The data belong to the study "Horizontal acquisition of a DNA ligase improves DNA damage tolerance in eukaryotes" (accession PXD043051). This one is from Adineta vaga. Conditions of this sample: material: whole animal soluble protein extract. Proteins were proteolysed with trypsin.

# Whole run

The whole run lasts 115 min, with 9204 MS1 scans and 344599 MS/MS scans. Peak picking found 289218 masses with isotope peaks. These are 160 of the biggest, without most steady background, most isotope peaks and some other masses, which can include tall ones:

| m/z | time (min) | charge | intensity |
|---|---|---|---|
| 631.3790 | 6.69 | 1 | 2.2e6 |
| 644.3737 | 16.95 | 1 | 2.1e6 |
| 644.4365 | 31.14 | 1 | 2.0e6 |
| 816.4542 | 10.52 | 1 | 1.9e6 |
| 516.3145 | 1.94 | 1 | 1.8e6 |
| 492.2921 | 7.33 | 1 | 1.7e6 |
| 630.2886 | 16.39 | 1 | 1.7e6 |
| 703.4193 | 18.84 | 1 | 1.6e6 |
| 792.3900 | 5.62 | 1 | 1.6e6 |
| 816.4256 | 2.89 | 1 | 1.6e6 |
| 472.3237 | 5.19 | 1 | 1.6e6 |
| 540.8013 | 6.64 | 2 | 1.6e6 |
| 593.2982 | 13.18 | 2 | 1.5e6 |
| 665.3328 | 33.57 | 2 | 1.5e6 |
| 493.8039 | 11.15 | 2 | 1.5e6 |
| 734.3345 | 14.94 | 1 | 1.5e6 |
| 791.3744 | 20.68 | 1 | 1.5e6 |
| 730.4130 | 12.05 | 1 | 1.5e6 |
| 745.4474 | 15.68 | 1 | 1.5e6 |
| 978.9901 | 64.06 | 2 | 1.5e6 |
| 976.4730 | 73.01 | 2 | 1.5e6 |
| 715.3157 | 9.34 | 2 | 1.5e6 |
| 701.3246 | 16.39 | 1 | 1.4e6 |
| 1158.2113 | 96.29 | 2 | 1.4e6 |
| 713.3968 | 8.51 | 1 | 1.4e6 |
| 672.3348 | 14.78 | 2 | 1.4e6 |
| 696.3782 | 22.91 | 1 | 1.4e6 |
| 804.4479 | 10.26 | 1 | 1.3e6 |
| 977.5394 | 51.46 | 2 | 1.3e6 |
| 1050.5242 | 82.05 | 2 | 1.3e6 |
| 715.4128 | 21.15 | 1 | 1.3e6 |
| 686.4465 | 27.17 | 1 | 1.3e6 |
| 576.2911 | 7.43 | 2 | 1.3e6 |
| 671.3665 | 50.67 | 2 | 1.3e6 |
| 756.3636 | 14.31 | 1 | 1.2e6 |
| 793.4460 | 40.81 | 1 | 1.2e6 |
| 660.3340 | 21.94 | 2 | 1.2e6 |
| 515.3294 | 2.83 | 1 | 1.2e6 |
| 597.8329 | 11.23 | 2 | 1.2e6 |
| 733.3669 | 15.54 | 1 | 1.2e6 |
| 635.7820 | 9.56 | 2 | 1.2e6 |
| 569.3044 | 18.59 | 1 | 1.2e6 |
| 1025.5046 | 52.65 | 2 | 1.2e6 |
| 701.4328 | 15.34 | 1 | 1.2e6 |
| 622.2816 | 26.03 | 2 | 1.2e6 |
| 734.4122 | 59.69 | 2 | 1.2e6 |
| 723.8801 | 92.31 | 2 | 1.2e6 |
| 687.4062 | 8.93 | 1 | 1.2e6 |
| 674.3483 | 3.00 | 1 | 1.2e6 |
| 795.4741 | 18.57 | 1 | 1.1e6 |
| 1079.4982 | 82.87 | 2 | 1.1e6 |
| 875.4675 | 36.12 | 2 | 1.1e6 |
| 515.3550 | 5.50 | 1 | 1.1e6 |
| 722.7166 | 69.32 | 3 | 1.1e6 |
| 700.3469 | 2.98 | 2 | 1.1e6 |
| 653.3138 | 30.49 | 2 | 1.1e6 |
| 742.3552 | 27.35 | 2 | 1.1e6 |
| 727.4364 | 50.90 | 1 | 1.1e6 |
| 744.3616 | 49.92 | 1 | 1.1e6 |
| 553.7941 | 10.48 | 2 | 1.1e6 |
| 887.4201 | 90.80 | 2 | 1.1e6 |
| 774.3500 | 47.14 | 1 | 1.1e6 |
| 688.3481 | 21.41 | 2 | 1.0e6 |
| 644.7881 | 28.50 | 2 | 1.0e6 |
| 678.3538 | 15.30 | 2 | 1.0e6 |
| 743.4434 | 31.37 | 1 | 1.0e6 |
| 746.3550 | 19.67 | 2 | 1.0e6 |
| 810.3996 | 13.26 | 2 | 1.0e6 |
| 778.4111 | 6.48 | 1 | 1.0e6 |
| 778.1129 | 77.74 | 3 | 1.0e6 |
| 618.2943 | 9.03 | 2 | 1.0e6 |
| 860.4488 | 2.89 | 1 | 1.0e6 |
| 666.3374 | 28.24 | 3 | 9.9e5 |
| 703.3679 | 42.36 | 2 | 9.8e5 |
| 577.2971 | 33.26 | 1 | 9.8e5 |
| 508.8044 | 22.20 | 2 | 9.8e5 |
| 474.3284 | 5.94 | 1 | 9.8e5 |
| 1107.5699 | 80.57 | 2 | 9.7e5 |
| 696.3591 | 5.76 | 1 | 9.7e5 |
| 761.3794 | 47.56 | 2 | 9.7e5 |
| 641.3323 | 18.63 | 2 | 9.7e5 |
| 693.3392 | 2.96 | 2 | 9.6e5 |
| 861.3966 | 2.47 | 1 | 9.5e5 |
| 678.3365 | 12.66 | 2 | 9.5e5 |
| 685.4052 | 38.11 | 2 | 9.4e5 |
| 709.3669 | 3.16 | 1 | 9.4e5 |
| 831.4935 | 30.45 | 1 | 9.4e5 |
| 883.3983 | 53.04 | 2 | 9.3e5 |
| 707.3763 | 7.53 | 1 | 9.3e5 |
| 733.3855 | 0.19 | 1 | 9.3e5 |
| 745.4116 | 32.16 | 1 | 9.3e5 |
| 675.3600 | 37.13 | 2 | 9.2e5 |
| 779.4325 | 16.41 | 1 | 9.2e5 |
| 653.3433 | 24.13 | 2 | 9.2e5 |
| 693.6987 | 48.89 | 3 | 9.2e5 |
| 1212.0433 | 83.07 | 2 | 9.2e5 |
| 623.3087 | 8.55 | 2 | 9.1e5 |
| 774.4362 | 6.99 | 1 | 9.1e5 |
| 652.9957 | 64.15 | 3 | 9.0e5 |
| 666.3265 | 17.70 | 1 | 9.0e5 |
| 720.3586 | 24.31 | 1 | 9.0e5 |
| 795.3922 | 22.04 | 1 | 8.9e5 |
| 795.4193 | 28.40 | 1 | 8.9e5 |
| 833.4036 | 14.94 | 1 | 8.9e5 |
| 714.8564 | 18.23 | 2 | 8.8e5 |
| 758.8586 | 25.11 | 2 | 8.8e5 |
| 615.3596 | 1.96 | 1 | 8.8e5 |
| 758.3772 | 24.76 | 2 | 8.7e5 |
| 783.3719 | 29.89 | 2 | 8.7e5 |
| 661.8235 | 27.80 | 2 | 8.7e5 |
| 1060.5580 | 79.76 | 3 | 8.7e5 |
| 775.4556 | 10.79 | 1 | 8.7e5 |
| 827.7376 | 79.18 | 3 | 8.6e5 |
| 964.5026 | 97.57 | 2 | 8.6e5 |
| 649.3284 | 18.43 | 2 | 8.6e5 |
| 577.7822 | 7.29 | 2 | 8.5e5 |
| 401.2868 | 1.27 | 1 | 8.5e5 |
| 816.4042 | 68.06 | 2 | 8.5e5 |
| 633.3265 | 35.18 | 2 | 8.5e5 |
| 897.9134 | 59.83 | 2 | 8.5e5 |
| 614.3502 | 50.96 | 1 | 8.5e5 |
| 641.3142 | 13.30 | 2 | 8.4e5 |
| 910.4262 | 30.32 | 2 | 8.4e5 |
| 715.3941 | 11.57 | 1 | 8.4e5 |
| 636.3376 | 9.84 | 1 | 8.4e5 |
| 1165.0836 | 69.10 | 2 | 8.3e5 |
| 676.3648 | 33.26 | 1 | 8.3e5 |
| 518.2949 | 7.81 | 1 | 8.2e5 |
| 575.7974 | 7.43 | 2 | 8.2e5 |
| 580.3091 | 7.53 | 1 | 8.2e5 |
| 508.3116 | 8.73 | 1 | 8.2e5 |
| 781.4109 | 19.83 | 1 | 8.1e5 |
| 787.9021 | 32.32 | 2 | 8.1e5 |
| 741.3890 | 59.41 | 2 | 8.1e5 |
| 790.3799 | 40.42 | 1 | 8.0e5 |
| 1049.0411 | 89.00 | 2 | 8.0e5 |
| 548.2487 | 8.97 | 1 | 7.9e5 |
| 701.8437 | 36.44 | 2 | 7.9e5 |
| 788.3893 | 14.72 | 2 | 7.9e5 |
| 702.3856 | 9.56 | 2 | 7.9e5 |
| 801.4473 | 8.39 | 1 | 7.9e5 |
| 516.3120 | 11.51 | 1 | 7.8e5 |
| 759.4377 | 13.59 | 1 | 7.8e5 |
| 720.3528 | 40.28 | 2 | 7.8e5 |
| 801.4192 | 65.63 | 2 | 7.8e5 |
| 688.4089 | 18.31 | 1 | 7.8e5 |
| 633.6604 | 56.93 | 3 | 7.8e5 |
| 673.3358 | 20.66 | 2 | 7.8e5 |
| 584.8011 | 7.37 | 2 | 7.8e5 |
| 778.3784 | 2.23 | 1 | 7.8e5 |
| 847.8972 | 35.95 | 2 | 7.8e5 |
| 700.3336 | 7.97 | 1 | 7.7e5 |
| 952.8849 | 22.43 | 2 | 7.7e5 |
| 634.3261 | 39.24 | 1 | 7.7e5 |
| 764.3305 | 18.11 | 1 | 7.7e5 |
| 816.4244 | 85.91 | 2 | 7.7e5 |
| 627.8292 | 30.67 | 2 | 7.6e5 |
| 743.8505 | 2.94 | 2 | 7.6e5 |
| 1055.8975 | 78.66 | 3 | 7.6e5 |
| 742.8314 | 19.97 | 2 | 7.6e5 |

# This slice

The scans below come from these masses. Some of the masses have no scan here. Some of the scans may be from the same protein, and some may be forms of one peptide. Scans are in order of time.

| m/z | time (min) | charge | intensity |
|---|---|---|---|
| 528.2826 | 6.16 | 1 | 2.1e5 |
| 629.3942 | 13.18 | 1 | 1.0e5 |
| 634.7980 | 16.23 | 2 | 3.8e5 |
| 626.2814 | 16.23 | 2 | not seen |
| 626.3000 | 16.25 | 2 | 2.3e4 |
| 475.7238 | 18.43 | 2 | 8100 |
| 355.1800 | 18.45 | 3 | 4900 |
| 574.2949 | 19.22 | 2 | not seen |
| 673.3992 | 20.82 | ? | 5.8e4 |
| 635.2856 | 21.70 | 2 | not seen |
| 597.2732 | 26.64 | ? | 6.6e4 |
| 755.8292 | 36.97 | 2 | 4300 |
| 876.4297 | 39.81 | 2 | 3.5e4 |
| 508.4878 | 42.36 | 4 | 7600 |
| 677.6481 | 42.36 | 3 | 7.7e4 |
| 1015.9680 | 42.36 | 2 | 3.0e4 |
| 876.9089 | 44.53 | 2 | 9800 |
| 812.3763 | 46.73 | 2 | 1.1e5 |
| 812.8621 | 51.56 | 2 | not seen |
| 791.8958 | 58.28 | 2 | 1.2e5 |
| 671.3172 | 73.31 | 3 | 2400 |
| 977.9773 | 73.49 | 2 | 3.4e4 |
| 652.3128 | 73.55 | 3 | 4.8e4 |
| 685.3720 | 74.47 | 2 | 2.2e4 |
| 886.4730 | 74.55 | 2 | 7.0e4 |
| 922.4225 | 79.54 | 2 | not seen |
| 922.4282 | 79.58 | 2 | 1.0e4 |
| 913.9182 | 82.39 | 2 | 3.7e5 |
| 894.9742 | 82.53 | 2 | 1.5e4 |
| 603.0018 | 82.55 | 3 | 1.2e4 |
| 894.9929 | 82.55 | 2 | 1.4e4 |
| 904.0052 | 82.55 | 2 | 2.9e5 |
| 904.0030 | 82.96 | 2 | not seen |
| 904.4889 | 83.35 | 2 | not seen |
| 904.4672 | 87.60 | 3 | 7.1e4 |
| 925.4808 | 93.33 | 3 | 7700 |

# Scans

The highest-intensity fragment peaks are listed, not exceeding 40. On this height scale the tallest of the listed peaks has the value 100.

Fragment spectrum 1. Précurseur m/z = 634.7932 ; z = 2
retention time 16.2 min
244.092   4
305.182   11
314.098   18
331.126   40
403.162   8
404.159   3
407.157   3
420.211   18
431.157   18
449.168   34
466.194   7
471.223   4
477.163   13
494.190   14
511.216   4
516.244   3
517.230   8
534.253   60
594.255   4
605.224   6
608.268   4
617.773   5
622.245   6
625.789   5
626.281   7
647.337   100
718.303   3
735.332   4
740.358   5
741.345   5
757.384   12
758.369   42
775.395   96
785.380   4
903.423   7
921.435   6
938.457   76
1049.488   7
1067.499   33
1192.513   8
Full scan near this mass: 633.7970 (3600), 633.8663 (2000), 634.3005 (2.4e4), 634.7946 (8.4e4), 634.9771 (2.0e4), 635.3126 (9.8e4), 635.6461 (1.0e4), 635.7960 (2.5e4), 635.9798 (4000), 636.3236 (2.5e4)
Annotation: 305.182: y3 | 420.211: y4 | 534.253: y5 | 647.337: y6 | 775.395: y7 | 938.457: y8 | 1067.499: y9 | 331.126: b3 | 494.190: b4 | 622.245: b5 | 735.332: b6 | 516.244: y5-H2O | 517.230: y5-NH3 | 757.384: y7-H2O | 758.369: y7-NH3 | 921.435: y8-NH3 | 1049.488: y9-H2O | 314.098: b3-NH3 | 477.163: b4-NH3 | 605.224: b5-NH3 | 718.303: b6-NH3 | 466.194: a4 | 594.255: a5 | 625.789: precursor-H2O 2+ | 626.281: precursor-NH3 2+ | 244.092: NE internal | 407.157: NEY internal | 471.223: QLND internal
Assignment: SNEYQLNDSAK (prob. 0.99)

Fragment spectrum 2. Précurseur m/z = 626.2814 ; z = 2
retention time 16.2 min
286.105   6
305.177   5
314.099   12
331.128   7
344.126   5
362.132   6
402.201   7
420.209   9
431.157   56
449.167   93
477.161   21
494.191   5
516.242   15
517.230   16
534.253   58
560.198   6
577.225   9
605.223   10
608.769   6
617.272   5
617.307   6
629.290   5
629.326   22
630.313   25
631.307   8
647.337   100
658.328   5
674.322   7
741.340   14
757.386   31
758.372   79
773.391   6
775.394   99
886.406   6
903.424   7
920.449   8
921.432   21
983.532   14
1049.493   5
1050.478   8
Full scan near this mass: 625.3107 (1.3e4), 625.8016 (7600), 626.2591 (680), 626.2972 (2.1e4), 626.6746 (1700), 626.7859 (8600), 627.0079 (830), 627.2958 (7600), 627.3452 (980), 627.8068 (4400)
Relative to scan 1, the neutral mass is about 17.02 Da lighter. Shared peaks include that scan's b3, b4, y4, y5 and y6. Shifted by that mass: scan 1's b5 to 605.223, y7 to 758.372, y8 to 921.432, y9 to 1050.478.
Annotation: 420.209: y4 | 534.253: y5 | 647.337: y6 | 758.372: y7 | 921.432: y8 | 1050.478: y9 | 331.128: b3 | 494.191: b4 | 605.223: b5 | 402.201: y4-H2O | 516.242: y5-H2O | 517.230: y5-NH3 | 629.326: y6-H2O | 630.313: y6-NH3 | 741.340: y7-NH3 | 903.424: y8-H2O | 314.099: b3-NH3 | 477.161: b4-NH3 | 577.225: a5 | 617.272: precursor-H2O 2+
Assignment: SNEYQ[Ammonia-loss]LNDSAK (prob. 0.55); alternatively SN[Ammonia-loss]EYQLNDSAK (prob. 0.15)
Too few site-determining ions to place the modification firmly.

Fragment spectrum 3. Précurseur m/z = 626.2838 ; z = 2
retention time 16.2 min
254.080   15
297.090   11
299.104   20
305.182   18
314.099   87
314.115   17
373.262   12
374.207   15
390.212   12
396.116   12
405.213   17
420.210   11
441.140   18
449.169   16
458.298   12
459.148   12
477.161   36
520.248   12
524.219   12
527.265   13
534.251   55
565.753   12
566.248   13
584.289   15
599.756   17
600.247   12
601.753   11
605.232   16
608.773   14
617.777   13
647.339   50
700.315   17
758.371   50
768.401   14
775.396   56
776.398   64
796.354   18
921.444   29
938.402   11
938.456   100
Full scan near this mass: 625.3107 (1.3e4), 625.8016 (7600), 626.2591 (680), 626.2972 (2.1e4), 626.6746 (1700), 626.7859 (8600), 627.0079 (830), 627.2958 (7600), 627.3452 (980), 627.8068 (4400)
Compared with scan 1, the neutral mass is about 17.02 Da lighter. Recurring here: scan 1's y3, y4, y5, y6, y7 and y8. Moved by the same mass: that scan's b3 to 314.099, b4 to 477.161.
Annotation: 305.182: y3 | 420.210: y4 | 534.251: y5 | 647.339: y6 | 775.396: y7 | 938.456: y8 | 314.099: b3 | 477.161: b4 | 758.371: y7-NH3 | 921.444: y8-NH3 | 459.148: b4-H2O | 449.169: a4 | 405.213: YQL internal
Assignment: SN[Ammonia-loss]EYQLNDSAK (prob. 0.70)

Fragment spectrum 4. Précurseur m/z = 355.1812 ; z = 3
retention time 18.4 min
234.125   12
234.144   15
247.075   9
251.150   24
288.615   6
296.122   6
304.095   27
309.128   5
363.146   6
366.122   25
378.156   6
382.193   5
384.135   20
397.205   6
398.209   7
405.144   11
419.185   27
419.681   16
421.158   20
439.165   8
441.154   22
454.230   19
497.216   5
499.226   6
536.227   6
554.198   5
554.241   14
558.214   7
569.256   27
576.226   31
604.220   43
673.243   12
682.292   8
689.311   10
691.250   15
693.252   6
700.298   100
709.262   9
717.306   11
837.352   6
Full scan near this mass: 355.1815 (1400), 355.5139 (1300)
Annotation: 234.144: y2 | 397.205: y3 | 454.230: y4 | 569.256: y5 | 700.298: y6 | 837.352: y7 | 419.185: y7 2+ | 682.292: y6-H2O | 304.095: MDG internal | 382.193: IHM internal | 384.135: HMD internal | 441.154: HMDG internal | 497.216: IHMD internal
Assignment: IIHMDGYSK (prob. 0.99)

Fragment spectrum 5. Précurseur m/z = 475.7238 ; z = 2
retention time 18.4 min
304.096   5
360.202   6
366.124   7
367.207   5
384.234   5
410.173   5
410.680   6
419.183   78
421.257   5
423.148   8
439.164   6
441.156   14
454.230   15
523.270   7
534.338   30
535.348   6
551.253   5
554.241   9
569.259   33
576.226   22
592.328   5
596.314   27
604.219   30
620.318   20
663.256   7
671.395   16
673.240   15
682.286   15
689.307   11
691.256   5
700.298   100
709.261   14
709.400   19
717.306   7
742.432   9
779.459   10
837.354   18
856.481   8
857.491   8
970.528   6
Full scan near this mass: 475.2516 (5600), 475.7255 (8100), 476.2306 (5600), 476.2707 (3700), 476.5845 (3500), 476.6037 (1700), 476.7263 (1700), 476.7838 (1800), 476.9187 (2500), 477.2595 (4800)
Against scan 4, the neutral mass is about 113.09 Da lighter. Shared peaks include that scan's y4, y5, y6, y7 and y7 2+.
Annotation: 454.230: y4 | 569.259: y5 | 700.298: y6 | 837.354: y7 | 419.183: y7 2+ | 554.241: b5 | 717.306: b6 | 551.253: y5-H2O | 682.286: y6-H2O | 410.173: y7-H2O 2+ | 689.307: a6 | 304.096: MDG internal | 441.156: HMDG internal
Assignment: IHMDGYSK (prob. 0.99)

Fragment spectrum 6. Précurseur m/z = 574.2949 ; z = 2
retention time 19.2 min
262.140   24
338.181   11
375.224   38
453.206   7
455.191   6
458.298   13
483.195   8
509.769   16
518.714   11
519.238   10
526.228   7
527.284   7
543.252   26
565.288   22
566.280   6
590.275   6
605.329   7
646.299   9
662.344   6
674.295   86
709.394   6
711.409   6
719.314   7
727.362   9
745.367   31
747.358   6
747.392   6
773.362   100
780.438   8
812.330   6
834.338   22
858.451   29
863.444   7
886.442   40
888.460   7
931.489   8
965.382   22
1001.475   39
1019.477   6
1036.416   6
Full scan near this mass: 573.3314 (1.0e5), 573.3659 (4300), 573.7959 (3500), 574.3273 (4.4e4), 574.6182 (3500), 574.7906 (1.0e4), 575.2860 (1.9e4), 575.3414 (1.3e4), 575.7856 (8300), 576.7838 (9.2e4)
Annotation: 262.140: y2 | 375.224: y3 | 605.329: y5 | 747.392: y7 | 509.769: y9 2+ | 543.252: b5 | 674.295: b6 | 773.362: b7 | 886.442: b8 | 1001.475: b9 | 455.191: b4-NH3 | 526.228: b5-NH3 | 646.299: a6 | 745.367: a7 | 858.451: a8 | 565.288: precursor-H2O 2+
Assignment: ERDAAMVLDK (prob. 0.99)

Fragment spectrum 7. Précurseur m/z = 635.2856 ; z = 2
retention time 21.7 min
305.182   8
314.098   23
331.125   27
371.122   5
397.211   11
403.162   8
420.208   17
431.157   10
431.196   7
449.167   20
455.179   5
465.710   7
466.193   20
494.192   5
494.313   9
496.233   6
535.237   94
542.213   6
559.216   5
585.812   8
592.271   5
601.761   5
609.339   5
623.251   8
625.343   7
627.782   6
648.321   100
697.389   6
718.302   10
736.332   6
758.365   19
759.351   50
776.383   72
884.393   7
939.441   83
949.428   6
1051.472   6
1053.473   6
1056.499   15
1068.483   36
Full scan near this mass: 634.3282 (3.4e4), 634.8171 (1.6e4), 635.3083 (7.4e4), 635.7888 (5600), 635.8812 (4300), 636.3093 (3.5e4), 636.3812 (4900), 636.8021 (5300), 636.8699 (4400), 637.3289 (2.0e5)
Relative to scan 1, the neutral mass is about 0.98 Da heavier. The peaks in common include that scan's b3, b4, y3 and y4. Moved by the same mass: that scan's y5 to 535.237, y6 to 648.321, y7 to 776.383, y8 to 939.441, y9 to 1068.483.
Annotation: 305.182: y3 | 420.208: y4 | 535.237: y5 | 648.321: y6 | 776.383: y7 | 939.441: y8 | 1068.483: y9 | 331.125: b3 | 494.192: b4 | 758.365: y7-H2O | 759.351: y7-NH3 | 1051.472: y9-NH3 | 314.098: b3-NH3 | 718.302: b6-NH3 | 466.193: a4
Assignment: SNEYQLN[Deamidated]DSAK (prob. 0.99)

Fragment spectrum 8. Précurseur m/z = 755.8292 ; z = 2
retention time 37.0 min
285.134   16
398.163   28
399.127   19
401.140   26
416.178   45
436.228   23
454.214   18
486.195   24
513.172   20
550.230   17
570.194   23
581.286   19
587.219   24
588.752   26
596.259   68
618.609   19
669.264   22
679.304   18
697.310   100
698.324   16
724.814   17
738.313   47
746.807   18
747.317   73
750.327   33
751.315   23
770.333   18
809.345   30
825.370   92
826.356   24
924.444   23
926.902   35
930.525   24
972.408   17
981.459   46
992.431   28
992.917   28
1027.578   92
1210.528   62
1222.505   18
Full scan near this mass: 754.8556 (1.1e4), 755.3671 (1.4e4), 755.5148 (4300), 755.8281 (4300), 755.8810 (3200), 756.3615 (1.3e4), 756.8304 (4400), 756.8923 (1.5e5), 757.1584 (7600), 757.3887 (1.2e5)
Annotation: 436.228: y3 | 596.259: y4 | 697.310: y5 | 825.370: y6 | 924.444: y7 | 981.459: y8 | 1210.528: y10 | 587.219: b5 | 1222.505: b10 | 679.304: y5-H2O | 454.214: y7-NH3 2+ | 399.127: b3-NH3 | 513.172: b4-NH3 | 570.194: b5-NH3 | 669.264: b6-NH3 | 747.317: precursor-NH3 2+ | 401.140: NDNG internal
Assignment: WNDNGVQTC[Carbamidomethyl]FNR (prob. 0.99)

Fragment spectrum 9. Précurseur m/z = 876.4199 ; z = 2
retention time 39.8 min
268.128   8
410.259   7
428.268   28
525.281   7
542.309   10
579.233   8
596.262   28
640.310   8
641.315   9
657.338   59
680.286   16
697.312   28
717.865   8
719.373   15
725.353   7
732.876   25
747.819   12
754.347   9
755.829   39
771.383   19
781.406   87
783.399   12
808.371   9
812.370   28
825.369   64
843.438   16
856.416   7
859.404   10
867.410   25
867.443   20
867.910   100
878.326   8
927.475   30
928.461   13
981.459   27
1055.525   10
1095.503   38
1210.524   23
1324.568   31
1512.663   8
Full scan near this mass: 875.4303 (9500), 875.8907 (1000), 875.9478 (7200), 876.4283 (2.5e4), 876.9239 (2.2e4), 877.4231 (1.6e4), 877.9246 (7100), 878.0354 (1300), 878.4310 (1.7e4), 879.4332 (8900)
Relative to scan 8, the neutral mass is about 241.18 Da heavier. The peaks in common include scan 8's y4, y5, y6, y8 and y10.
Annotation: 596.262: y4 | 697.312: y5 | 825.369: y6 | 981.459: y8 | 1095.503: y9 | 1210.524: y10 | 1324.568: y11 | 755.829: y12 2+ | 812.370: y13 2+ | 428.268: b3 | 542.309: b4 | 657.338: b5 | 771.383: b6 | 927.475: b8 | 1055.525: b9 | 579.233: y4-NH3 | 680.286: y5-NH3 | 410.259: b3-H2O | 525.281: b4-NH3 | 640.310: b5-NH3 | 754.347: b6-NH3 | 867.410: precursor-H2O 2+ | 867.910: precursor-NH3 2+
Assignment: KLWNDNGVQTC[Carbamidomethyl]FNR (prob. 0.99)

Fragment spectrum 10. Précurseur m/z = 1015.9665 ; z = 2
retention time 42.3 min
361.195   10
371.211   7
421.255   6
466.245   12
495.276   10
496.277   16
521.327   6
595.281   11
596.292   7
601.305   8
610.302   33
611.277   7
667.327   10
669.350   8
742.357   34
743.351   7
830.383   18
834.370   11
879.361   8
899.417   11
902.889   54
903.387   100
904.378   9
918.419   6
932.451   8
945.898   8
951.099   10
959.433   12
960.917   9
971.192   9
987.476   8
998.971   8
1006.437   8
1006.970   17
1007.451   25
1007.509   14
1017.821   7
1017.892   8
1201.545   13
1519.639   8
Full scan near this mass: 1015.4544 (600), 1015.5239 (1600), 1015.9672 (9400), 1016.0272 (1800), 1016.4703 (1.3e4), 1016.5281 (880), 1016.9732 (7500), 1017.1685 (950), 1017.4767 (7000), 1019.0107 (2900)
Annotation: 466.245: y3 | 595.281: y4 | 742.357: y5 | 1201.545: y9 | 834.370: y13 2+ | 902.889: y14 2+ | 959.433: y15 2+ | 495.276: b4 | 610.302: b5 | 667.327: b6 | 830.383: b7 | 1519.639: y12-NH3 | 899.417: b8-H2O | 1006.970: precursor-H2O 2+ | 1007.451: precursor-NH3 2+ | 903.387: y14 2+ M+1
Assignment: IIHMDGYSKEDFEQYR (prob. 0.99)

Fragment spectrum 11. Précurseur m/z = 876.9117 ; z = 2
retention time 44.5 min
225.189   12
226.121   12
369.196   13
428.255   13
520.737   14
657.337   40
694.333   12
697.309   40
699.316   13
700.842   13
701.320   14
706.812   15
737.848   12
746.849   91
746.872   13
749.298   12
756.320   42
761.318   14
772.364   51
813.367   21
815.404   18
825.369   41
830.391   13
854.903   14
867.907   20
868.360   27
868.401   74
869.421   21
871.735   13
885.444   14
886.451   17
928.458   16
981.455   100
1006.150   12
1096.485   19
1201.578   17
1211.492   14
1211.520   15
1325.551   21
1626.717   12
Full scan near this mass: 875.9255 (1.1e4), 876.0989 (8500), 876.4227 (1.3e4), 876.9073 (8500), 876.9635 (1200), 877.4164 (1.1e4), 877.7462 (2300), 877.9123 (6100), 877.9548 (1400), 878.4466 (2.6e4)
Relative to scan 9, this peptide measures about 0.98 Da heavier. The peaks in common include scan 9's b5, y5, y6 and y8. Moved by the same mass: scan 9's b6 to 772.364, b8 to 928.458, y9 to 1096.485, y10 to 1211.520, y11 to 1325.551.
Annotation: 697.309: y5 | 825.369: y6 | 981.455: y8 | 1096.485: y9 | 1211.520: y10 | 1325.551: y11 | 756.320: y12 2+ | 657.337: b5 | 772.364: b6 | 928.458: b8 | 867.907: precursor-H2O 2+ | 868.401: precursor-NH3 2+
Assignment: KLWNDN[Deamidated]GVQTC[Carbamidomethyl]FNR (prob. 0.99)

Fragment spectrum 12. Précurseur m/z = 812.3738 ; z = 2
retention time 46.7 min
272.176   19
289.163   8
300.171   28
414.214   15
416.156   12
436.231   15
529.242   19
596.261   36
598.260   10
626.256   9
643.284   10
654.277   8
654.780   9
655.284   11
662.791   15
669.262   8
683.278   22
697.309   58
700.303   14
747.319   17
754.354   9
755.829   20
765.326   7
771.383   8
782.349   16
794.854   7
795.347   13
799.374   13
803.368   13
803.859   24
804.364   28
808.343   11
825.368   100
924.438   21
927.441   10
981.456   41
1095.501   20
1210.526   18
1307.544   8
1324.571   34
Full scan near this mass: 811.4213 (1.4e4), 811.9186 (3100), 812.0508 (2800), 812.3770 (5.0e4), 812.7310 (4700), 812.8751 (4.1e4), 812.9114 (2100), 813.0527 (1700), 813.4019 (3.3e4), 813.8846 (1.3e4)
Against scan 8, the neutral mass is about 113.09 Da heavier. Shared peaks include scan 8's y3, y4, y5, y6, y7, y8 and y10. Shifted by that mass: that scan's b5 to 700.303 (b6 here).
Annotation: 289.163: y2 | 436.231: y3 | 596.261: y4 | 697.309: y5 | 825.368: y6 | 924.438: y7 | 981.456: y8 | 1095.501: y9 | 1210.526: y10 | 1324.571: y11 | 662.791: y11 2+ | 755.829: y12 2+ | 300.171: b2 | 414.214: b3 | 529.242: b4 | 643.284: b5 | 700.303: b6 | 799.374: b7 | 927.441: b8 | 808.343: y6-NH3 | 1307.544: y11-NH3 | 654.277: y11-NH3 2+ | 747.319: y12-NH3 2+ | 626.256: b5-NH3 | 683.278: b6-NH3 | 782.349: b7-NH3 | 272.176: a2 | 771.383: a7 | 803.368: precursor-H2O 2+ | 803.859: precursor-NH3 2+ | 416.156: WND internal | 654.780: y11-NH3 2+ M+1 | 655.284: y11-NH3 2+ M+2 | 804.364: precursor-NH3 2+ M+1
Assignment: LWNDNGVQTC[Carbamidomethyl]FNR (prob. 0.99)

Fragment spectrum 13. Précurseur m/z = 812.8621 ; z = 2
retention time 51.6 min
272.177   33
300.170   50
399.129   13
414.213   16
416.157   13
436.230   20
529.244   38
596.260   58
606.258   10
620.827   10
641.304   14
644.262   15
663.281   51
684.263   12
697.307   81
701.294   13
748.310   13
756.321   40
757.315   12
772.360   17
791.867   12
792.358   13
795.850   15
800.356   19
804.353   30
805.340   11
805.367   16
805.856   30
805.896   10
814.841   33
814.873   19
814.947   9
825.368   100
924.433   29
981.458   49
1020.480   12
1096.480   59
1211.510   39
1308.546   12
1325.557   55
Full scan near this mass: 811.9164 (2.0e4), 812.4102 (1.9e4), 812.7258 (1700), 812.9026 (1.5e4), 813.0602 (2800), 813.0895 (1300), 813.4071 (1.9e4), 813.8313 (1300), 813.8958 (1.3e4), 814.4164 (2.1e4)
Compared with scan 12, the neutral mass is about 0.98 Da heavier. Shared peaks include that scan's b3, b4, y3, y4, y5, y6, y7 and y8. Moved by the same mass: scan 12's b5 to 644.262, b6 to 701.294, b7 to 800.356, y9 to 1096.480, y10 to 1211.510.
Annotation: 436.230: y3 | 596.260: y4 | 697.307: y5 | 825.368: y6 | 924.433: y7 | 981.458: y8 | 1096.480: y9 | 1211.510: y10 | 606.258: y10 2+ | 1325.557: y11 | 663.281: y11 2+ | 756.321: y12 2+ | 300.170: b2 | 414.213: b3 | 529.244: b4 | 644.262: b5 | 701.294: b6 | 800.356: b7 | 684.263: b6-NH3 | 272.177: a2 | 772.360: a7 | 804.353: precursor-NH3 2+ | 416.157: WND internal
Assignment: LWNDN[Deamidated]GVQTC[Carbamidomethyl]FNR (prob. 0.99)

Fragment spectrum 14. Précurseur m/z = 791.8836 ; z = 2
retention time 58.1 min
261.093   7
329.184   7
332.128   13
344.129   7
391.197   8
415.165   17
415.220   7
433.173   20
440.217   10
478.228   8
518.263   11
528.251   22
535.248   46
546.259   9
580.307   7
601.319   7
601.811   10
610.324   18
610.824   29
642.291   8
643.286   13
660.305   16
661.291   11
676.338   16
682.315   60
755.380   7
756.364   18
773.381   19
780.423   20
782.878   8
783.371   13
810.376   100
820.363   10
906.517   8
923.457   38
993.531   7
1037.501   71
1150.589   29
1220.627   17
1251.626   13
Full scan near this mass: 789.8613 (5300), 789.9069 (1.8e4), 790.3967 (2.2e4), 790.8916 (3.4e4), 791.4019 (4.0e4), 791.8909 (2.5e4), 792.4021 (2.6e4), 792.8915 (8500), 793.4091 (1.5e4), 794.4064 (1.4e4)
Annotation: 391.197: y3 | 478.228: y4 | 535.248: y5 | 682.315: y6 | 810.376: y7 | 923.457: y8 | 1037.501: y9 | 1150.589: y10 | 1251.626: y11 | 756.364: y13 2+ | 332.128: b3 | 433.173: b4 | 546.259: b5 | 660.305: b6 | 773.381: b7 | 415.165: b4-H2O | 528.251: b5-H2O | 642.291: b6-H2O | 755.380: b7-H2O | 518.263: a5 | 782.878: precursor-H2O 2+ | 783.371: precursor-NH3 2+ | 261.093: ME internal | 329.184: TLN internal
Assignment: AMETLNIQFGSTDR (prob. 0.99)

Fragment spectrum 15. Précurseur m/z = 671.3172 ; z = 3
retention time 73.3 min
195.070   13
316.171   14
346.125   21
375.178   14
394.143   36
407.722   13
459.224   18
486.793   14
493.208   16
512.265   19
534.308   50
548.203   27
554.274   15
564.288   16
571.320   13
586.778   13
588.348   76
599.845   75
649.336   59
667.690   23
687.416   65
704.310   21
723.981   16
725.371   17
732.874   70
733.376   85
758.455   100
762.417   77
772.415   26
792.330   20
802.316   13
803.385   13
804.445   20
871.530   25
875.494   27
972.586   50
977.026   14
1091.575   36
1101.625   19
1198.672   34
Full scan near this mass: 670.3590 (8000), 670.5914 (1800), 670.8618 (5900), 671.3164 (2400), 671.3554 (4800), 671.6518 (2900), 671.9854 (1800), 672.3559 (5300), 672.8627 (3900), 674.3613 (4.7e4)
Annotation: 534.308: y4 | 649.336: y5 | 762.417: y6 | 875.494: y7 | 1091.575: y9 | 732.874: y12 2+ | 548.203: b5 | 792.330: b7 | 346.125: DTE internal | 733.376: y12 2+ M+1
Assignment: MADTEPFESELLDAMK[Carbamidomethyl]K (prob. 0.35)

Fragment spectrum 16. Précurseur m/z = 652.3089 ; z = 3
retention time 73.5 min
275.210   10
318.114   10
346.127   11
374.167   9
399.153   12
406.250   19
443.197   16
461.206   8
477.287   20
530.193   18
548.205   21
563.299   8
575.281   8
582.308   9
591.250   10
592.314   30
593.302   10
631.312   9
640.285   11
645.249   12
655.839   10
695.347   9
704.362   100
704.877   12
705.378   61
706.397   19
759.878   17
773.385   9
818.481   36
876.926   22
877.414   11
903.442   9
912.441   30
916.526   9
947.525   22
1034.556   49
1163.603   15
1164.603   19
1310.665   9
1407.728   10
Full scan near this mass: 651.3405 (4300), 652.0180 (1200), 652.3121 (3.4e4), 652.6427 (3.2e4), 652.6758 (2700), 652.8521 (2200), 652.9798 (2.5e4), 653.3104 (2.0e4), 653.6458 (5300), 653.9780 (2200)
Annotation: 275.210: y2 | 406.250: y3 | 477.287: y4 | 592.314: y5 | 818.481: y7 | 947.525: y8 | 1034.556: y9 | 1163.603: y10 | 582.308: y10 2+ | 1310.665: y11 | 655.839: y11 2+ | 1407.728: y12 | 704.362: y12 2+ | 876.926: y15 2+ | 912.441: y16 2+ | 318.114: b3 | 548.205: b5 | 645.249: b6 | 575.281: y5-NH3 | 759.878: y13-H2O 2+ | 903.442: y16-H2O 2+ | 530.193: b5-H2O | 346.127: DTE internal | 461.206: PFES internal | 1164.603: y10 M+1
Assignment: MADTEPFESELLDAMKK (prob. 0.99)

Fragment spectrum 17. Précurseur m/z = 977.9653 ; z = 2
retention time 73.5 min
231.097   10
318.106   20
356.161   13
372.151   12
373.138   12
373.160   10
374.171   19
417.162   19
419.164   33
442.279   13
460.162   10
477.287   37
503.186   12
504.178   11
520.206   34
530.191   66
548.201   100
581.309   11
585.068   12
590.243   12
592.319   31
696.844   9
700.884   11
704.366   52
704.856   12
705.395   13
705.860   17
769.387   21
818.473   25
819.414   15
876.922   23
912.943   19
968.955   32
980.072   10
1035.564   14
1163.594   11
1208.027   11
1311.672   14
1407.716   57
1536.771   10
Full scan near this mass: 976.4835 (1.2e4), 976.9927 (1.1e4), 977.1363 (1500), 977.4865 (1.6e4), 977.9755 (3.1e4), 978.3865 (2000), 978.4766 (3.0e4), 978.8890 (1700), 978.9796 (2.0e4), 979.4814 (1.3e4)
Same neutral mass as scan 16, in a different charge state and at about the same time. Recurring here: scan 16's b5, y4, y5, y7, y10, y12, y12 2+ and y15 2+.
Annotation: 477.287: y4 | 592.319: y5 | 705.395: y6 | 818.473: y7 | 1163.594: y10 | 1407.716: y12 | 704.366: y12 2+ | 1536.771: y13 | 819.414: y14 2+ | 876.922: y15 2+ | 318.106: b3 | 419.164: b4 | 548.201: b5 | 530.191: b5-H2O | 520.206: a5 | 968.955: precursor-H2O 2+ | 231.097: TE internal | 356.161: EPF-H2O internal | 374.171: EPF internal | 417.162: ADTE internal | 590.243: PFESE internal
Assignment: MADTEPFESELLDAMKK (prob. 0.99)

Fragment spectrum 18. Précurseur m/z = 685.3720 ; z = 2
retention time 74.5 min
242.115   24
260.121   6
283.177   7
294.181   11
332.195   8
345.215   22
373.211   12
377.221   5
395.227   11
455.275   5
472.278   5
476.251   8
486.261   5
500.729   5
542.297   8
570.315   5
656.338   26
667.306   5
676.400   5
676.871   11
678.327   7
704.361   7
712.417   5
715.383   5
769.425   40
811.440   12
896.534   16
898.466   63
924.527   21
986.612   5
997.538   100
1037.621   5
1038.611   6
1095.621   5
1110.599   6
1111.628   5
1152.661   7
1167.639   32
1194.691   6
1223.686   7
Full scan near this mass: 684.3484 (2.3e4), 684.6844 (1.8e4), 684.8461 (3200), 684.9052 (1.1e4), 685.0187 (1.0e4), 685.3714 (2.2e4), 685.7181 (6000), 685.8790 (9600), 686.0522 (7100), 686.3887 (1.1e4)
Annotation: 294.181: y2 | 395.227: y3 | 542.297: y4 | 656.338: y5 | 769.425: y6 | 898.466: y7 | 997.538: y8 | 1167.639: y10 | 260.121: b3 | 373.211: b4 | 472.278: b5 | 377.221: y3-H2O | 242.115: b3-H2O | 345.215: a4 | 476.251: INFT internal
Assignment: TTGIVEINFTFK (prob. 0.99)

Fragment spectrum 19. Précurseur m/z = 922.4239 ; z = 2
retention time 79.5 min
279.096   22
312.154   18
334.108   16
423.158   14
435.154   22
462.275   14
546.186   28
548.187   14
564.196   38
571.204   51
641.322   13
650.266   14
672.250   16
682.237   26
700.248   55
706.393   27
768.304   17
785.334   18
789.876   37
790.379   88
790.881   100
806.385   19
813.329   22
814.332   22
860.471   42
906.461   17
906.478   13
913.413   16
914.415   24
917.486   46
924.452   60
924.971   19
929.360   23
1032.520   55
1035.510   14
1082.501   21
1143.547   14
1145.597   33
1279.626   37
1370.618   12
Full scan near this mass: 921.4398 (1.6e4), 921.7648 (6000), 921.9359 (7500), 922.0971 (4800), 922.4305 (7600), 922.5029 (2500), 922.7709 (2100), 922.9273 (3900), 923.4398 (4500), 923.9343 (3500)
Annotation: 906.461: y8 | 1035.510: y9 | 1279.626: y11 | 334.108: b3 | 435.154: b4 | 564.196: b5 | 546.186: b5-H2O
Assignment: M[Oxidation]ADTEPFESELLDAMK isolated at M+1 (prob. 0.80)

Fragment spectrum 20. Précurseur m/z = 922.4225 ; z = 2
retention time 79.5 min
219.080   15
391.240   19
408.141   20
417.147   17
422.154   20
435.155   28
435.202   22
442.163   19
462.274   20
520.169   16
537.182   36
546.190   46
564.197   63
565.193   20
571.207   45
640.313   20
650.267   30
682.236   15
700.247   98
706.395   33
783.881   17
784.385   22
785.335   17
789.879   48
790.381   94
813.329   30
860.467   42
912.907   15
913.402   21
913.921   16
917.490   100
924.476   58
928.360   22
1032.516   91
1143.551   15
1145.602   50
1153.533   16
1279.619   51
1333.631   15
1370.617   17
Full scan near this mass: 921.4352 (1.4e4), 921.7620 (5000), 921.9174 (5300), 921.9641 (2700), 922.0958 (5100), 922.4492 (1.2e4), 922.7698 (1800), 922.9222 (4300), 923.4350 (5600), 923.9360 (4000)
Annotation: 1279.619: y11 | 640.313: y11 2+ | 219.080: b2 | 435.155: b4 | 564.197: b5 | 417.147: b4-H2O | 546.190: b5-H2O | 912.907: precursor-H2O 2+ | 913.402: precursor-NH3 2+
Assignment: M[Oxidation]ADTEPFESELLDAMK isolated at M+1 (prob. 0.40)

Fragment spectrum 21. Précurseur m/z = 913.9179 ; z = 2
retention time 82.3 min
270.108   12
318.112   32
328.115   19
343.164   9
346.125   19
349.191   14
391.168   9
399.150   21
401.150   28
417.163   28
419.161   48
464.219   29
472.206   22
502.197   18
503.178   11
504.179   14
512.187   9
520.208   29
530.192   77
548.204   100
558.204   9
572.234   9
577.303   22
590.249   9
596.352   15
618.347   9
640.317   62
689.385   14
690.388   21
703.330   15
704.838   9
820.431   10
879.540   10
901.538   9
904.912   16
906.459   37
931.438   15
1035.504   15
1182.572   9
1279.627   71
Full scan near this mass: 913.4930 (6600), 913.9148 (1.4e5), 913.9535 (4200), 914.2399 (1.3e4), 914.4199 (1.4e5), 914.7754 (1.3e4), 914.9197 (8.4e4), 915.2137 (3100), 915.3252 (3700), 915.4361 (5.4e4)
Relative to scan 16, the neutral mass is about 128.08 Da lighter. The peaks in common include scan 16's b3 and b5. Shifted by that mass: scan 16's y5 to 464.219 (y4 here), y7 to 690.388 (y6 here), y9 to 906.459 (y8 here), y10 to 1035.504 (y9 here), y11 to 1182.572 (y10 here).
Annotation: 349.191: y3 | 464.219: y4 | 577.303: y5 | 690.388: y6 | 906.459: y8 | 1035.504: y9 | 1182.572: y10 | 1279.627: y11 | 640.317: y11 2+ | 704.838: y12 2+ | 318.112: b3 | 419.161: b4 | 548.204: b5 | 401.150: b4-H2O | 530.192: b5-H2O | 391.168: a4 | 520.208: a5 | 904.912: precursor-H2O 2+ | 328.115: DTE-H2O internal | 346.125: DTE internal | 417.163: ADTE internal | 590.249: PFESE internal | 703.330: PFESEL internal
Assignment: MADTEPFESELLDAMK (prob. 0.99)

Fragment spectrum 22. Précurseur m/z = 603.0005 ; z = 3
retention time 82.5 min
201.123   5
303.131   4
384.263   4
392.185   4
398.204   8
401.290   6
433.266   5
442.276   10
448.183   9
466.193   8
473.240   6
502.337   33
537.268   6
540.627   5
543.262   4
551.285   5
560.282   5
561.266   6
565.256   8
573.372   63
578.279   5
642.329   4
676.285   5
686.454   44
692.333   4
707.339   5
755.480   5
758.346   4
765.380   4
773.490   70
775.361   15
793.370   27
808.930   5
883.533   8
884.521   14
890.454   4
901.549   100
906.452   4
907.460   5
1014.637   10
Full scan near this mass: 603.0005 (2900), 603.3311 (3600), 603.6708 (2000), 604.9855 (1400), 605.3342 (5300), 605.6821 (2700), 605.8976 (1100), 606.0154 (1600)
Annotation: 401.290: y3 | 502.337: y4 | 573.372: y5 | 686.454: y6 | 773.490: y7 | 901.549: y8 | 1014.637: y9 | 578.279: b5 | 692.333: b6 | 793.370: b7 | 906.452: b8 | 384.263: y3-NH3 | 755.480: y7-H2O | 883.533: y8-H2O | 884.521: y8-NH3 | 442.276: y8-H2O 2+ | 473.240: b4-H2O | 560.282: b5-H2O | 775.361: b7-H2O | 201.123: a2 | 765.380: a7 | 303.131: SNT internal | 466.193: YSNT internal
Assignment: EVVYSNTIQSLATIIR (prob. 0.99)

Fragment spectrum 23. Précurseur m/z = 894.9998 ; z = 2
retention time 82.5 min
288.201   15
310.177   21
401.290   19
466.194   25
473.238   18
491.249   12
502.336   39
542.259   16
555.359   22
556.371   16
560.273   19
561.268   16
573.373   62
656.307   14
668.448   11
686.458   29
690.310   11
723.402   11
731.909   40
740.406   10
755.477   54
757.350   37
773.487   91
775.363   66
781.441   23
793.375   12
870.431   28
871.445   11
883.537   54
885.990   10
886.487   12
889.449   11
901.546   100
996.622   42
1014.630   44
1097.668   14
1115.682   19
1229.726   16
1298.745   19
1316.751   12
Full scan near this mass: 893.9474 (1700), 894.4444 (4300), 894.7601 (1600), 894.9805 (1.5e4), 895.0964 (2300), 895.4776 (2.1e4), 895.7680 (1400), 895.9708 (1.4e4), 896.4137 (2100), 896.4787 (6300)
Compared with scan 22, this peptide measures about 17.99 Da lighter. The peaks in common include scan 22's y3, y4, y5, y6, y7, y8 and y9. Moved by the same mass: that scan's b5 to 560.273, b7 to 775.363.
Annotation: 288.201: y2 | 401.290: y3 | 502.336: y4 | 573.373: y5 | 686.458: y6 | 773.487: y7 | 901.546: y8 | 1014.630: y9 | 1115.682: y10 | 1229.726: y11 | 1298.745: y12 | 491.249: b4 | 560.273: b5 | 775.363: b7 | 555.359: y5-H2O | 668.448: y6-H2O | 755.477: y7-H2O | 883.537: y8-H2O | 996.622: y9-H2O | 1097.668: y10-H2O | 310.177: b3-H2O | 473.238: b4-H2O | 542.259: b5-H2O | 656.307: b6-H2O | 757.350: b7-H2O | 870.431: b8-H2O | 885.990: precursor-H2O 2+ | 886.487: precursor-NH3 2+
Assignment: EVVYS[Dehydrated]NTIQSLATIIR (prob. 0.80); alternatively E[Dehydrated]VVYSNTIQSLATIIR (prob. 0.05)
Too few site-determining ions to place the modification firmly.

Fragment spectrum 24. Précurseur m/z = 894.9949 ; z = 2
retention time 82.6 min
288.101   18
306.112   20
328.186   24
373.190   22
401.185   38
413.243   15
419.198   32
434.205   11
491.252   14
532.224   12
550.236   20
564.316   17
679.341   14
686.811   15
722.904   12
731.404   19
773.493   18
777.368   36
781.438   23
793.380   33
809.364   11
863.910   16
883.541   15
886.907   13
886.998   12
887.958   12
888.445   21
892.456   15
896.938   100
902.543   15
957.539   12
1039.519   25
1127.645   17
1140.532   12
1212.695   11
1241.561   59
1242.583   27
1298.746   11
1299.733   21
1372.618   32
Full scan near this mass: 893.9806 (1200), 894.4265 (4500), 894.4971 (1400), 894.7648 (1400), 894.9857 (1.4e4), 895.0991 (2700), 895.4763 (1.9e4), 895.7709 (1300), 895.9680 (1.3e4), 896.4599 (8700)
Annotation: no assignments
Assignment: unassigned

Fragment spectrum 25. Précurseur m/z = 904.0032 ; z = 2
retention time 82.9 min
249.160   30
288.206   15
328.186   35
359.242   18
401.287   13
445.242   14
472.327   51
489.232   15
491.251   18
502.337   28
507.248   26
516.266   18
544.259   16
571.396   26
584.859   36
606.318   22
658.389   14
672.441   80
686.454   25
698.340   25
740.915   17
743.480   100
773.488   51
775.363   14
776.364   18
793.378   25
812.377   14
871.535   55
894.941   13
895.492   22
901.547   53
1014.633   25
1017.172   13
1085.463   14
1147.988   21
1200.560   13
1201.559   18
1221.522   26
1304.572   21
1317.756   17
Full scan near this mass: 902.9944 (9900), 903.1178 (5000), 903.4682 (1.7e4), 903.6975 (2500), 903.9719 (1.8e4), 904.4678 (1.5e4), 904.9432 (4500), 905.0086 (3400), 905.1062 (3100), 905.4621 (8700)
The same neutral mass as scan 22, in a different charge state and at about the same time. Recurring here: scan 22's b7, y3, y4, y6, y7, y8 and y9.
Annotation: 288.206: y2 | 401.287: y3 | 502.337: y4 | 686.454: y6 | 773.488: y7 | 901.547: y8 | 1014.633: y9 | 328.186: b3 | 491.251: b4 | 793.378: b7 | 775.363: b7-H2O | 895.492: precursor-NH3 2+
Assignment: EVVYSNTIQSLATIIR (prob. 0.99)
Further peaks fit a co-eluting peptide: YITEVGTMNVFMC[Carbamidomethyl]IK [z=2] - 507.248: b4 | 606.318: b5 | 698.340: y5 | 1200.560: y10

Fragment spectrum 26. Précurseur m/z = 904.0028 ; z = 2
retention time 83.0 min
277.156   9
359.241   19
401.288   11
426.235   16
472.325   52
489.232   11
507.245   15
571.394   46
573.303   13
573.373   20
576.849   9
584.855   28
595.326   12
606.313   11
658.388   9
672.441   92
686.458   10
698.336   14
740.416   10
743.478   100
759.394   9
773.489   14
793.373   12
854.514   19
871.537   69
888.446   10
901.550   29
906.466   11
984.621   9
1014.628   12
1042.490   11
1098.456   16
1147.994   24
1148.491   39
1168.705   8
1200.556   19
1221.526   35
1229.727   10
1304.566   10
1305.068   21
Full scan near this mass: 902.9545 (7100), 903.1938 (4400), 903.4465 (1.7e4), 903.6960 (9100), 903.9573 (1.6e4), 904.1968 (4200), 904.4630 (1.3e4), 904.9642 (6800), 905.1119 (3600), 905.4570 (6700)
Same precursor as scan 25 and at about the same time. Recurring here: that scan's b7, y3, y6, y7, y8 and y9.
Annotation: 401.288: y3 | 573.373: y5 | 686.458: y6 | 773.489: y7 | 901.550: y8 | 1014.628: y9 | 1229.727: y11 | 740.416: y13 2+ | 793.373: b7 | 906.466: b8 | 888.446: b8-H2O
Assignment: EVVYSNTIQSLATIIR (prob. 0.98)
Further peaks fit a co-eluting peptide: YITEVGTMNVFMC[Carbamidomethyl]IK [z=2] - 277.156: b2 | 507.245: b4 | 606.313: b5 | 698.336: y5 | 1042.490: y8 | 1200.556: y10

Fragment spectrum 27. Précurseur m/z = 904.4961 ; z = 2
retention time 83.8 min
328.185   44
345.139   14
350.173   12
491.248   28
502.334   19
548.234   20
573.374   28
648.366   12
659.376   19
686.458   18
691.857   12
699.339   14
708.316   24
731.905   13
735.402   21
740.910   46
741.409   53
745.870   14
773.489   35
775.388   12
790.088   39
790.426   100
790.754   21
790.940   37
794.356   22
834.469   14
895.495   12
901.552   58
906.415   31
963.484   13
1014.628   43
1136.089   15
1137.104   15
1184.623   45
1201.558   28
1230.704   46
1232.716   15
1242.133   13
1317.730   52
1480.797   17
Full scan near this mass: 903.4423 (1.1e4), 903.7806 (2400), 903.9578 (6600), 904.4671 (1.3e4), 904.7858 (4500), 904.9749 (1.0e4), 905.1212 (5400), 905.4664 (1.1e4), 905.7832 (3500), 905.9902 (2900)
Against scan 25, this peptide measures about 0.99 Da heavier. The peaks in common include scan 25's b3, b4, y4, y6, y7, y8 and y9. Shifted by that mass: scan 25's b7 to 794.356.
Annotation: 502.334: y4 | 573.374: y5 | 686.458: y6 | 773.489: y7 | 901.552: y8 | 1014.628: y9 | 1230.704: y11 | 1317.730: y12 | 659.376: y12 2+ | 1480.797: y13 | 740.910: y13 2+ | 790.426: y14 2+ | 328.185: b3 | 491.248: b4 | 794.356: b7 | 731.905: y13-H2O 2+ | 895.495: precursor-H2O 2+ | 350.173: VYS internal | 741.409: y13 2+ M+1
Assignment: EVVYSN[Deamidated]TIQSLATIIR (prob. 0.95)

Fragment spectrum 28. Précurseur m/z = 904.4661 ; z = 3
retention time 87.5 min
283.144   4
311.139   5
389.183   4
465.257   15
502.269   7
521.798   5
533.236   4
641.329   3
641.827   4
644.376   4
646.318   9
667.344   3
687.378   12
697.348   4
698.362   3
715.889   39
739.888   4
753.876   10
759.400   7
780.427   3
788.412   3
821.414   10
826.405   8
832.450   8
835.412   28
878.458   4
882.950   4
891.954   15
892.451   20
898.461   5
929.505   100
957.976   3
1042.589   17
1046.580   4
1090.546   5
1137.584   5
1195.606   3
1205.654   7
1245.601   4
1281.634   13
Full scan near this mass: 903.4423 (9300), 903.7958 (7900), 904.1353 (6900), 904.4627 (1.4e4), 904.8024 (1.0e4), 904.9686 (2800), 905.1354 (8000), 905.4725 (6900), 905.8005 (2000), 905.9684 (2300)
Annotation: no assignments
Assignment: unassigned

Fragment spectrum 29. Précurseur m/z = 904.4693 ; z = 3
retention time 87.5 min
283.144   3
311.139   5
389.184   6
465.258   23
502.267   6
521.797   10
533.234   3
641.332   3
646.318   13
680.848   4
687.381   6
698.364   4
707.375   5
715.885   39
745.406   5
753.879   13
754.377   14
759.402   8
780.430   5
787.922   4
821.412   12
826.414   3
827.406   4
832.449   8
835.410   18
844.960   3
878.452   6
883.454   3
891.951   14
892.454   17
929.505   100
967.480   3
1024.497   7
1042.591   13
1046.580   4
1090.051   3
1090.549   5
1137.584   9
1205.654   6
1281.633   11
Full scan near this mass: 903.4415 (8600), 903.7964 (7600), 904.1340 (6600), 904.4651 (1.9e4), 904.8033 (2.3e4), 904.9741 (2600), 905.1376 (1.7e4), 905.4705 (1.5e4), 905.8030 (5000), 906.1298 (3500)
Annotation: no assignments
Assignment: none found

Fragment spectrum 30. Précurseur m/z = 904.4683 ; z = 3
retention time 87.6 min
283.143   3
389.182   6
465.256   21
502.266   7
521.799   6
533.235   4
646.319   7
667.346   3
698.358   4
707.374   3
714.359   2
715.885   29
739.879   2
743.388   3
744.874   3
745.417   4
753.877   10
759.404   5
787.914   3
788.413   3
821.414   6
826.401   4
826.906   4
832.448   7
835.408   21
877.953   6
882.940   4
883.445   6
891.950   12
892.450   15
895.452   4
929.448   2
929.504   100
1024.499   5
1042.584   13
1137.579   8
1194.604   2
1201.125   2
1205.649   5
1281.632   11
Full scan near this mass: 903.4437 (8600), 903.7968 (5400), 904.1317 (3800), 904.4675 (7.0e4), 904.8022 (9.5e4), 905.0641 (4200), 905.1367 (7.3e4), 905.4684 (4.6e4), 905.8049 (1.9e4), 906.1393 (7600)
Annotation: no assignments
Assignment: no reliable match

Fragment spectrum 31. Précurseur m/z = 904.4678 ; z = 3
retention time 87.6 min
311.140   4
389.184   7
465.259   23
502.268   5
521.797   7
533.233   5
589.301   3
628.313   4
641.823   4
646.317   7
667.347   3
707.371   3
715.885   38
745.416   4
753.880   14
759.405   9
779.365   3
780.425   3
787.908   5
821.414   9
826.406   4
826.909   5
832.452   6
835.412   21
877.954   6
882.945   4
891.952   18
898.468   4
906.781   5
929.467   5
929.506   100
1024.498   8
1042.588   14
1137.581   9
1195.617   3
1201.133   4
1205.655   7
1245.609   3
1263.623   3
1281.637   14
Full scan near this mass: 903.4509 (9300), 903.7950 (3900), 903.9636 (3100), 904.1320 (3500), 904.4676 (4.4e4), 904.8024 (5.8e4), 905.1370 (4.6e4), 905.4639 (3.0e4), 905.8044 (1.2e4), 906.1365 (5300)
Annotation: no assignments
Assignment: unknown

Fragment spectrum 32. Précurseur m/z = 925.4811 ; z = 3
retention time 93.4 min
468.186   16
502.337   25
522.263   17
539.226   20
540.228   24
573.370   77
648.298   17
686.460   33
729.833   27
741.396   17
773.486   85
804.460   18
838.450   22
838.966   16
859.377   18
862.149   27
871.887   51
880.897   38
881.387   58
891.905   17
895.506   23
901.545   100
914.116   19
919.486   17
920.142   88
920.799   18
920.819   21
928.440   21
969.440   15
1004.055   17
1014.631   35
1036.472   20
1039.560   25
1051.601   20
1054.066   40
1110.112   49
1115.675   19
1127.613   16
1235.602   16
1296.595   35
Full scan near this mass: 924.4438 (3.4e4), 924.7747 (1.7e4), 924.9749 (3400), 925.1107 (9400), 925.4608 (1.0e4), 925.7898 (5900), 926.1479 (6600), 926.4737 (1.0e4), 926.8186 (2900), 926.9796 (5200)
Relative to scan 25, the neutral mass is about 967.43 Da heavier. Shared peaks include scan 25's y4, y6, y7, y8 and y9.
Annotation: 502.337: y4 | 573.370: y5 | 686.460: y6 | 773.486: y7 | 901.545: y8 | 1014.631: y9 | 1115.675: y10 | 1127.613: y19 2+ | 648.298: b10 2+ | 729.833: b11 2+ | 880.897: b14 2+ | 895.506: y16-NH3 2+ | 540.228: b8-H2O 2+ | 871.887: b14-H2O 2+ | 928.440: b15-H2O 2+ | 1036.472: b17-NH3 2+ | 1235.602: b21-NH3 2+
Assignment: EDFEQYREVVYSNTIQSLATIIR (prob. 0.90)

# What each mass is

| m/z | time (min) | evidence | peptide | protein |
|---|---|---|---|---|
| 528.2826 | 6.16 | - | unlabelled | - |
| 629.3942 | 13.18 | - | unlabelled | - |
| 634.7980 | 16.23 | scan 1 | SNEYQLNDSAK | Guanine nucleotide-binding protein G(O) subunit alpha (A0A815PFQ7) |
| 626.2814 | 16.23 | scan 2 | SNEYQ[Ammonia-loss]LNDSAK (uncertain) | Guanine nucleotide-binding protein G(O) subunit alpha (A0A815PFQ7), if the peptide is right |
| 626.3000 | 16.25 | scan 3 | SN[Ammonia-loss]EYQLNDSAK (uncertain) | Guanine nucleotide-binding protein G(O) subunit alpha (A0A815PFQ7), if the peptide is right |
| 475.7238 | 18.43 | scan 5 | IHMDGYSK | Guanine nucleotide-binding protein G(O) subunit alpha (A0A815PFQ7) |
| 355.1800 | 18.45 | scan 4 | IIHMDGYSK | Guanine nucleotide-binding protein G(O) subunit alpha (A0A815PFQ7) |
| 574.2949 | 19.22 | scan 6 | ERDAAMVLDK | Guanine nucleotide-binding protein G(O) subunit alpha (A0A815PFQ7) |
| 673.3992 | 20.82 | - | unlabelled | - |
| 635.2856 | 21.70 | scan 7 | SNEYQLN[Deamidated]DSAK | Guanine nucleotide-binding protein G(O) subunit alpha (A0A815PFQ7) |
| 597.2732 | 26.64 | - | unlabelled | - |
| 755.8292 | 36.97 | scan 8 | WNDNGVQTC[Carbamidomethyl]FNR | Guanine nucleotide-binding protein G(O) subunit alpha (A0A815PFQ7) |
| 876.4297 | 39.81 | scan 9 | KLWNDNGVQTC[Carbamidomethyl]FNR | Guanine nucleotide-binding protein G(O) subunit alpha (A0A815PFQ7) |
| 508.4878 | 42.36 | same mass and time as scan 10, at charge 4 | IIHMDGYSKEDFEQYR | Guanine nucleotide-binding protein G(O) subunit alpha (A0A815PFQ7) |
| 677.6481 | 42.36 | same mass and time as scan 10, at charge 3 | IIHMDGYSKEDFEQYR | Guanine nucleotide-binding protein G(O) subunit alpha (A0A815PFQ7) |
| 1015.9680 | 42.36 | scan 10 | IIHMDGYSKEDFEQYR | Guanine nucleotide-binding protein G(O) subunit alpha (A0A815PFQ7) |
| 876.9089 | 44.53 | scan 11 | KLWNDN[Deamidated]GVQTC[Carbamidomethyl]FNR | Guanine nucleotide-binding protein G(O) subunit alpha (A0A815PFQ7) |
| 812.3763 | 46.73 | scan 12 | LWNDNGVQTC[Carbamidomethyl]FNR | Guanine nucleotide-binding protein G(O) subunit alpha (A0A815PFQ7) |
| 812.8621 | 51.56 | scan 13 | LWNDN[Deamidated]GVQTC[Carbamidomethyl]FNR | Guanine nucleotide-binding protein G(O) subunit alpha (A0A815PFQ7) |
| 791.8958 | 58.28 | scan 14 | AMETLNIQFGSTDR | Guanine nucleotide-binding protein G(O) subunit alpha (A0A815PFQ7) |
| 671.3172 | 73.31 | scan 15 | MADTEPFESELLDAMK[Carbamidomethyl]K (only a guess) | Guanine nucleotide-binding protein G(O) subunit alpha (A0A815PFQ7), if the peptide is right |
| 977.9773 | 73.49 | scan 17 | MADTEPFESELLDAMKK | Guanine nucleotide-binding protein G(O) subunit alpha (A0A815PFQ7) |
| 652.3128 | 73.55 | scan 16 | MADTEPFESELLDAMKK | Guanine nucleotide-binding protein G(O) subunit alpha (A0A815PFQ7) |
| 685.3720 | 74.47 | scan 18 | TTGIVEINFTFK | Guanine nucleotide-binding protein G(O) subunit alpha (A0A815PFQ7) |
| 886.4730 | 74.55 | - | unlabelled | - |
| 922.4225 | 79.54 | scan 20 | M[Oxidation]ADTEPFESELLDAMK isolated at M+1 (only a guess) | Guanine nucleotide-binding protein G(O) subunit alpha (A0A815PFQ7), if the peptide is right |
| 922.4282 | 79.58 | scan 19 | M[Oxidation]ADTEPFESELLDAMK isolated at M+1 (uncertain) | Guanine nucleotide-binding protein G(O) subunit alpha (A0A815PFQ7), if the peptide is right |
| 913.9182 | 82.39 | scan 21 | MADTEPFESELLDAMK | Guanine nucleotide-binding protein G(O) subunit alpha (A0A815PFQ7) |
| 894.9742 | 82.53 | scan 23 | EVVYS[Dehydrated]NTIQSLATIIR (site uncertain) | Guanine nucleotide-binding protein G(O) subunit alpha (A0A815PFQ7) |
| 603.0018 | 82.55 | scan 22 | EVVYSNTIQSLATIIR | Guanine nucleotide-binding protein G(O) subunit alpha (A0A815PFQ7) |
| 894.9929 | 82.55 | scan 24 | unlabelled | - |
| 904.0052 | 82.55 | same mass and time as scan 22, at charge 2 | EVVYSNTIQSLATIIR | Guanine nucleotide-binding protein G(O) subunit alpha (A0A815PFQ7) |
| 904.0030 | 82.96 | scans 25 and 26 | EVVYSNTIQSLATIIR | Guanine nucleotide-binding protein G(O) subunit alpha (A0A815PFQ7) |
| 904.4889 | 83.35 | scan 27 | EVVYSN[Deamidated]TIQSLATIIR | Guanine nucleotide-binding protein G(O) subunit alpha (A0A815PFQ7) |
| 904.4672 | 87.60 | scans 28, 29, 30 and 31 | unlabelled | - |
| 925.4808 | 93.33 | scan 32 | EDFEQYREVVYSNTIQSLATIIR | Guanine nucleotide-binding protein G(O) subunit alpha (A0A815PFQ7) |

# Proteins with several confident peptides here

- Scans 1, 4, 5, 6, 7, 8, 9, 10, 11, 12, 13, 14, 16, 17, 18, 21, 22, 23, 25, 26, 27 and 32: 14 peptides of Guanine nucleotide-binding protein G(O) subunit alpha (EDS130_LOCUS39268, A0A815PFQ7, Adineta ricciae). These scans cover residues 68-123, 127-167 and 195-206 of its 367 residues. Scans 2, 3, 15, 19 and 20 may belong here too.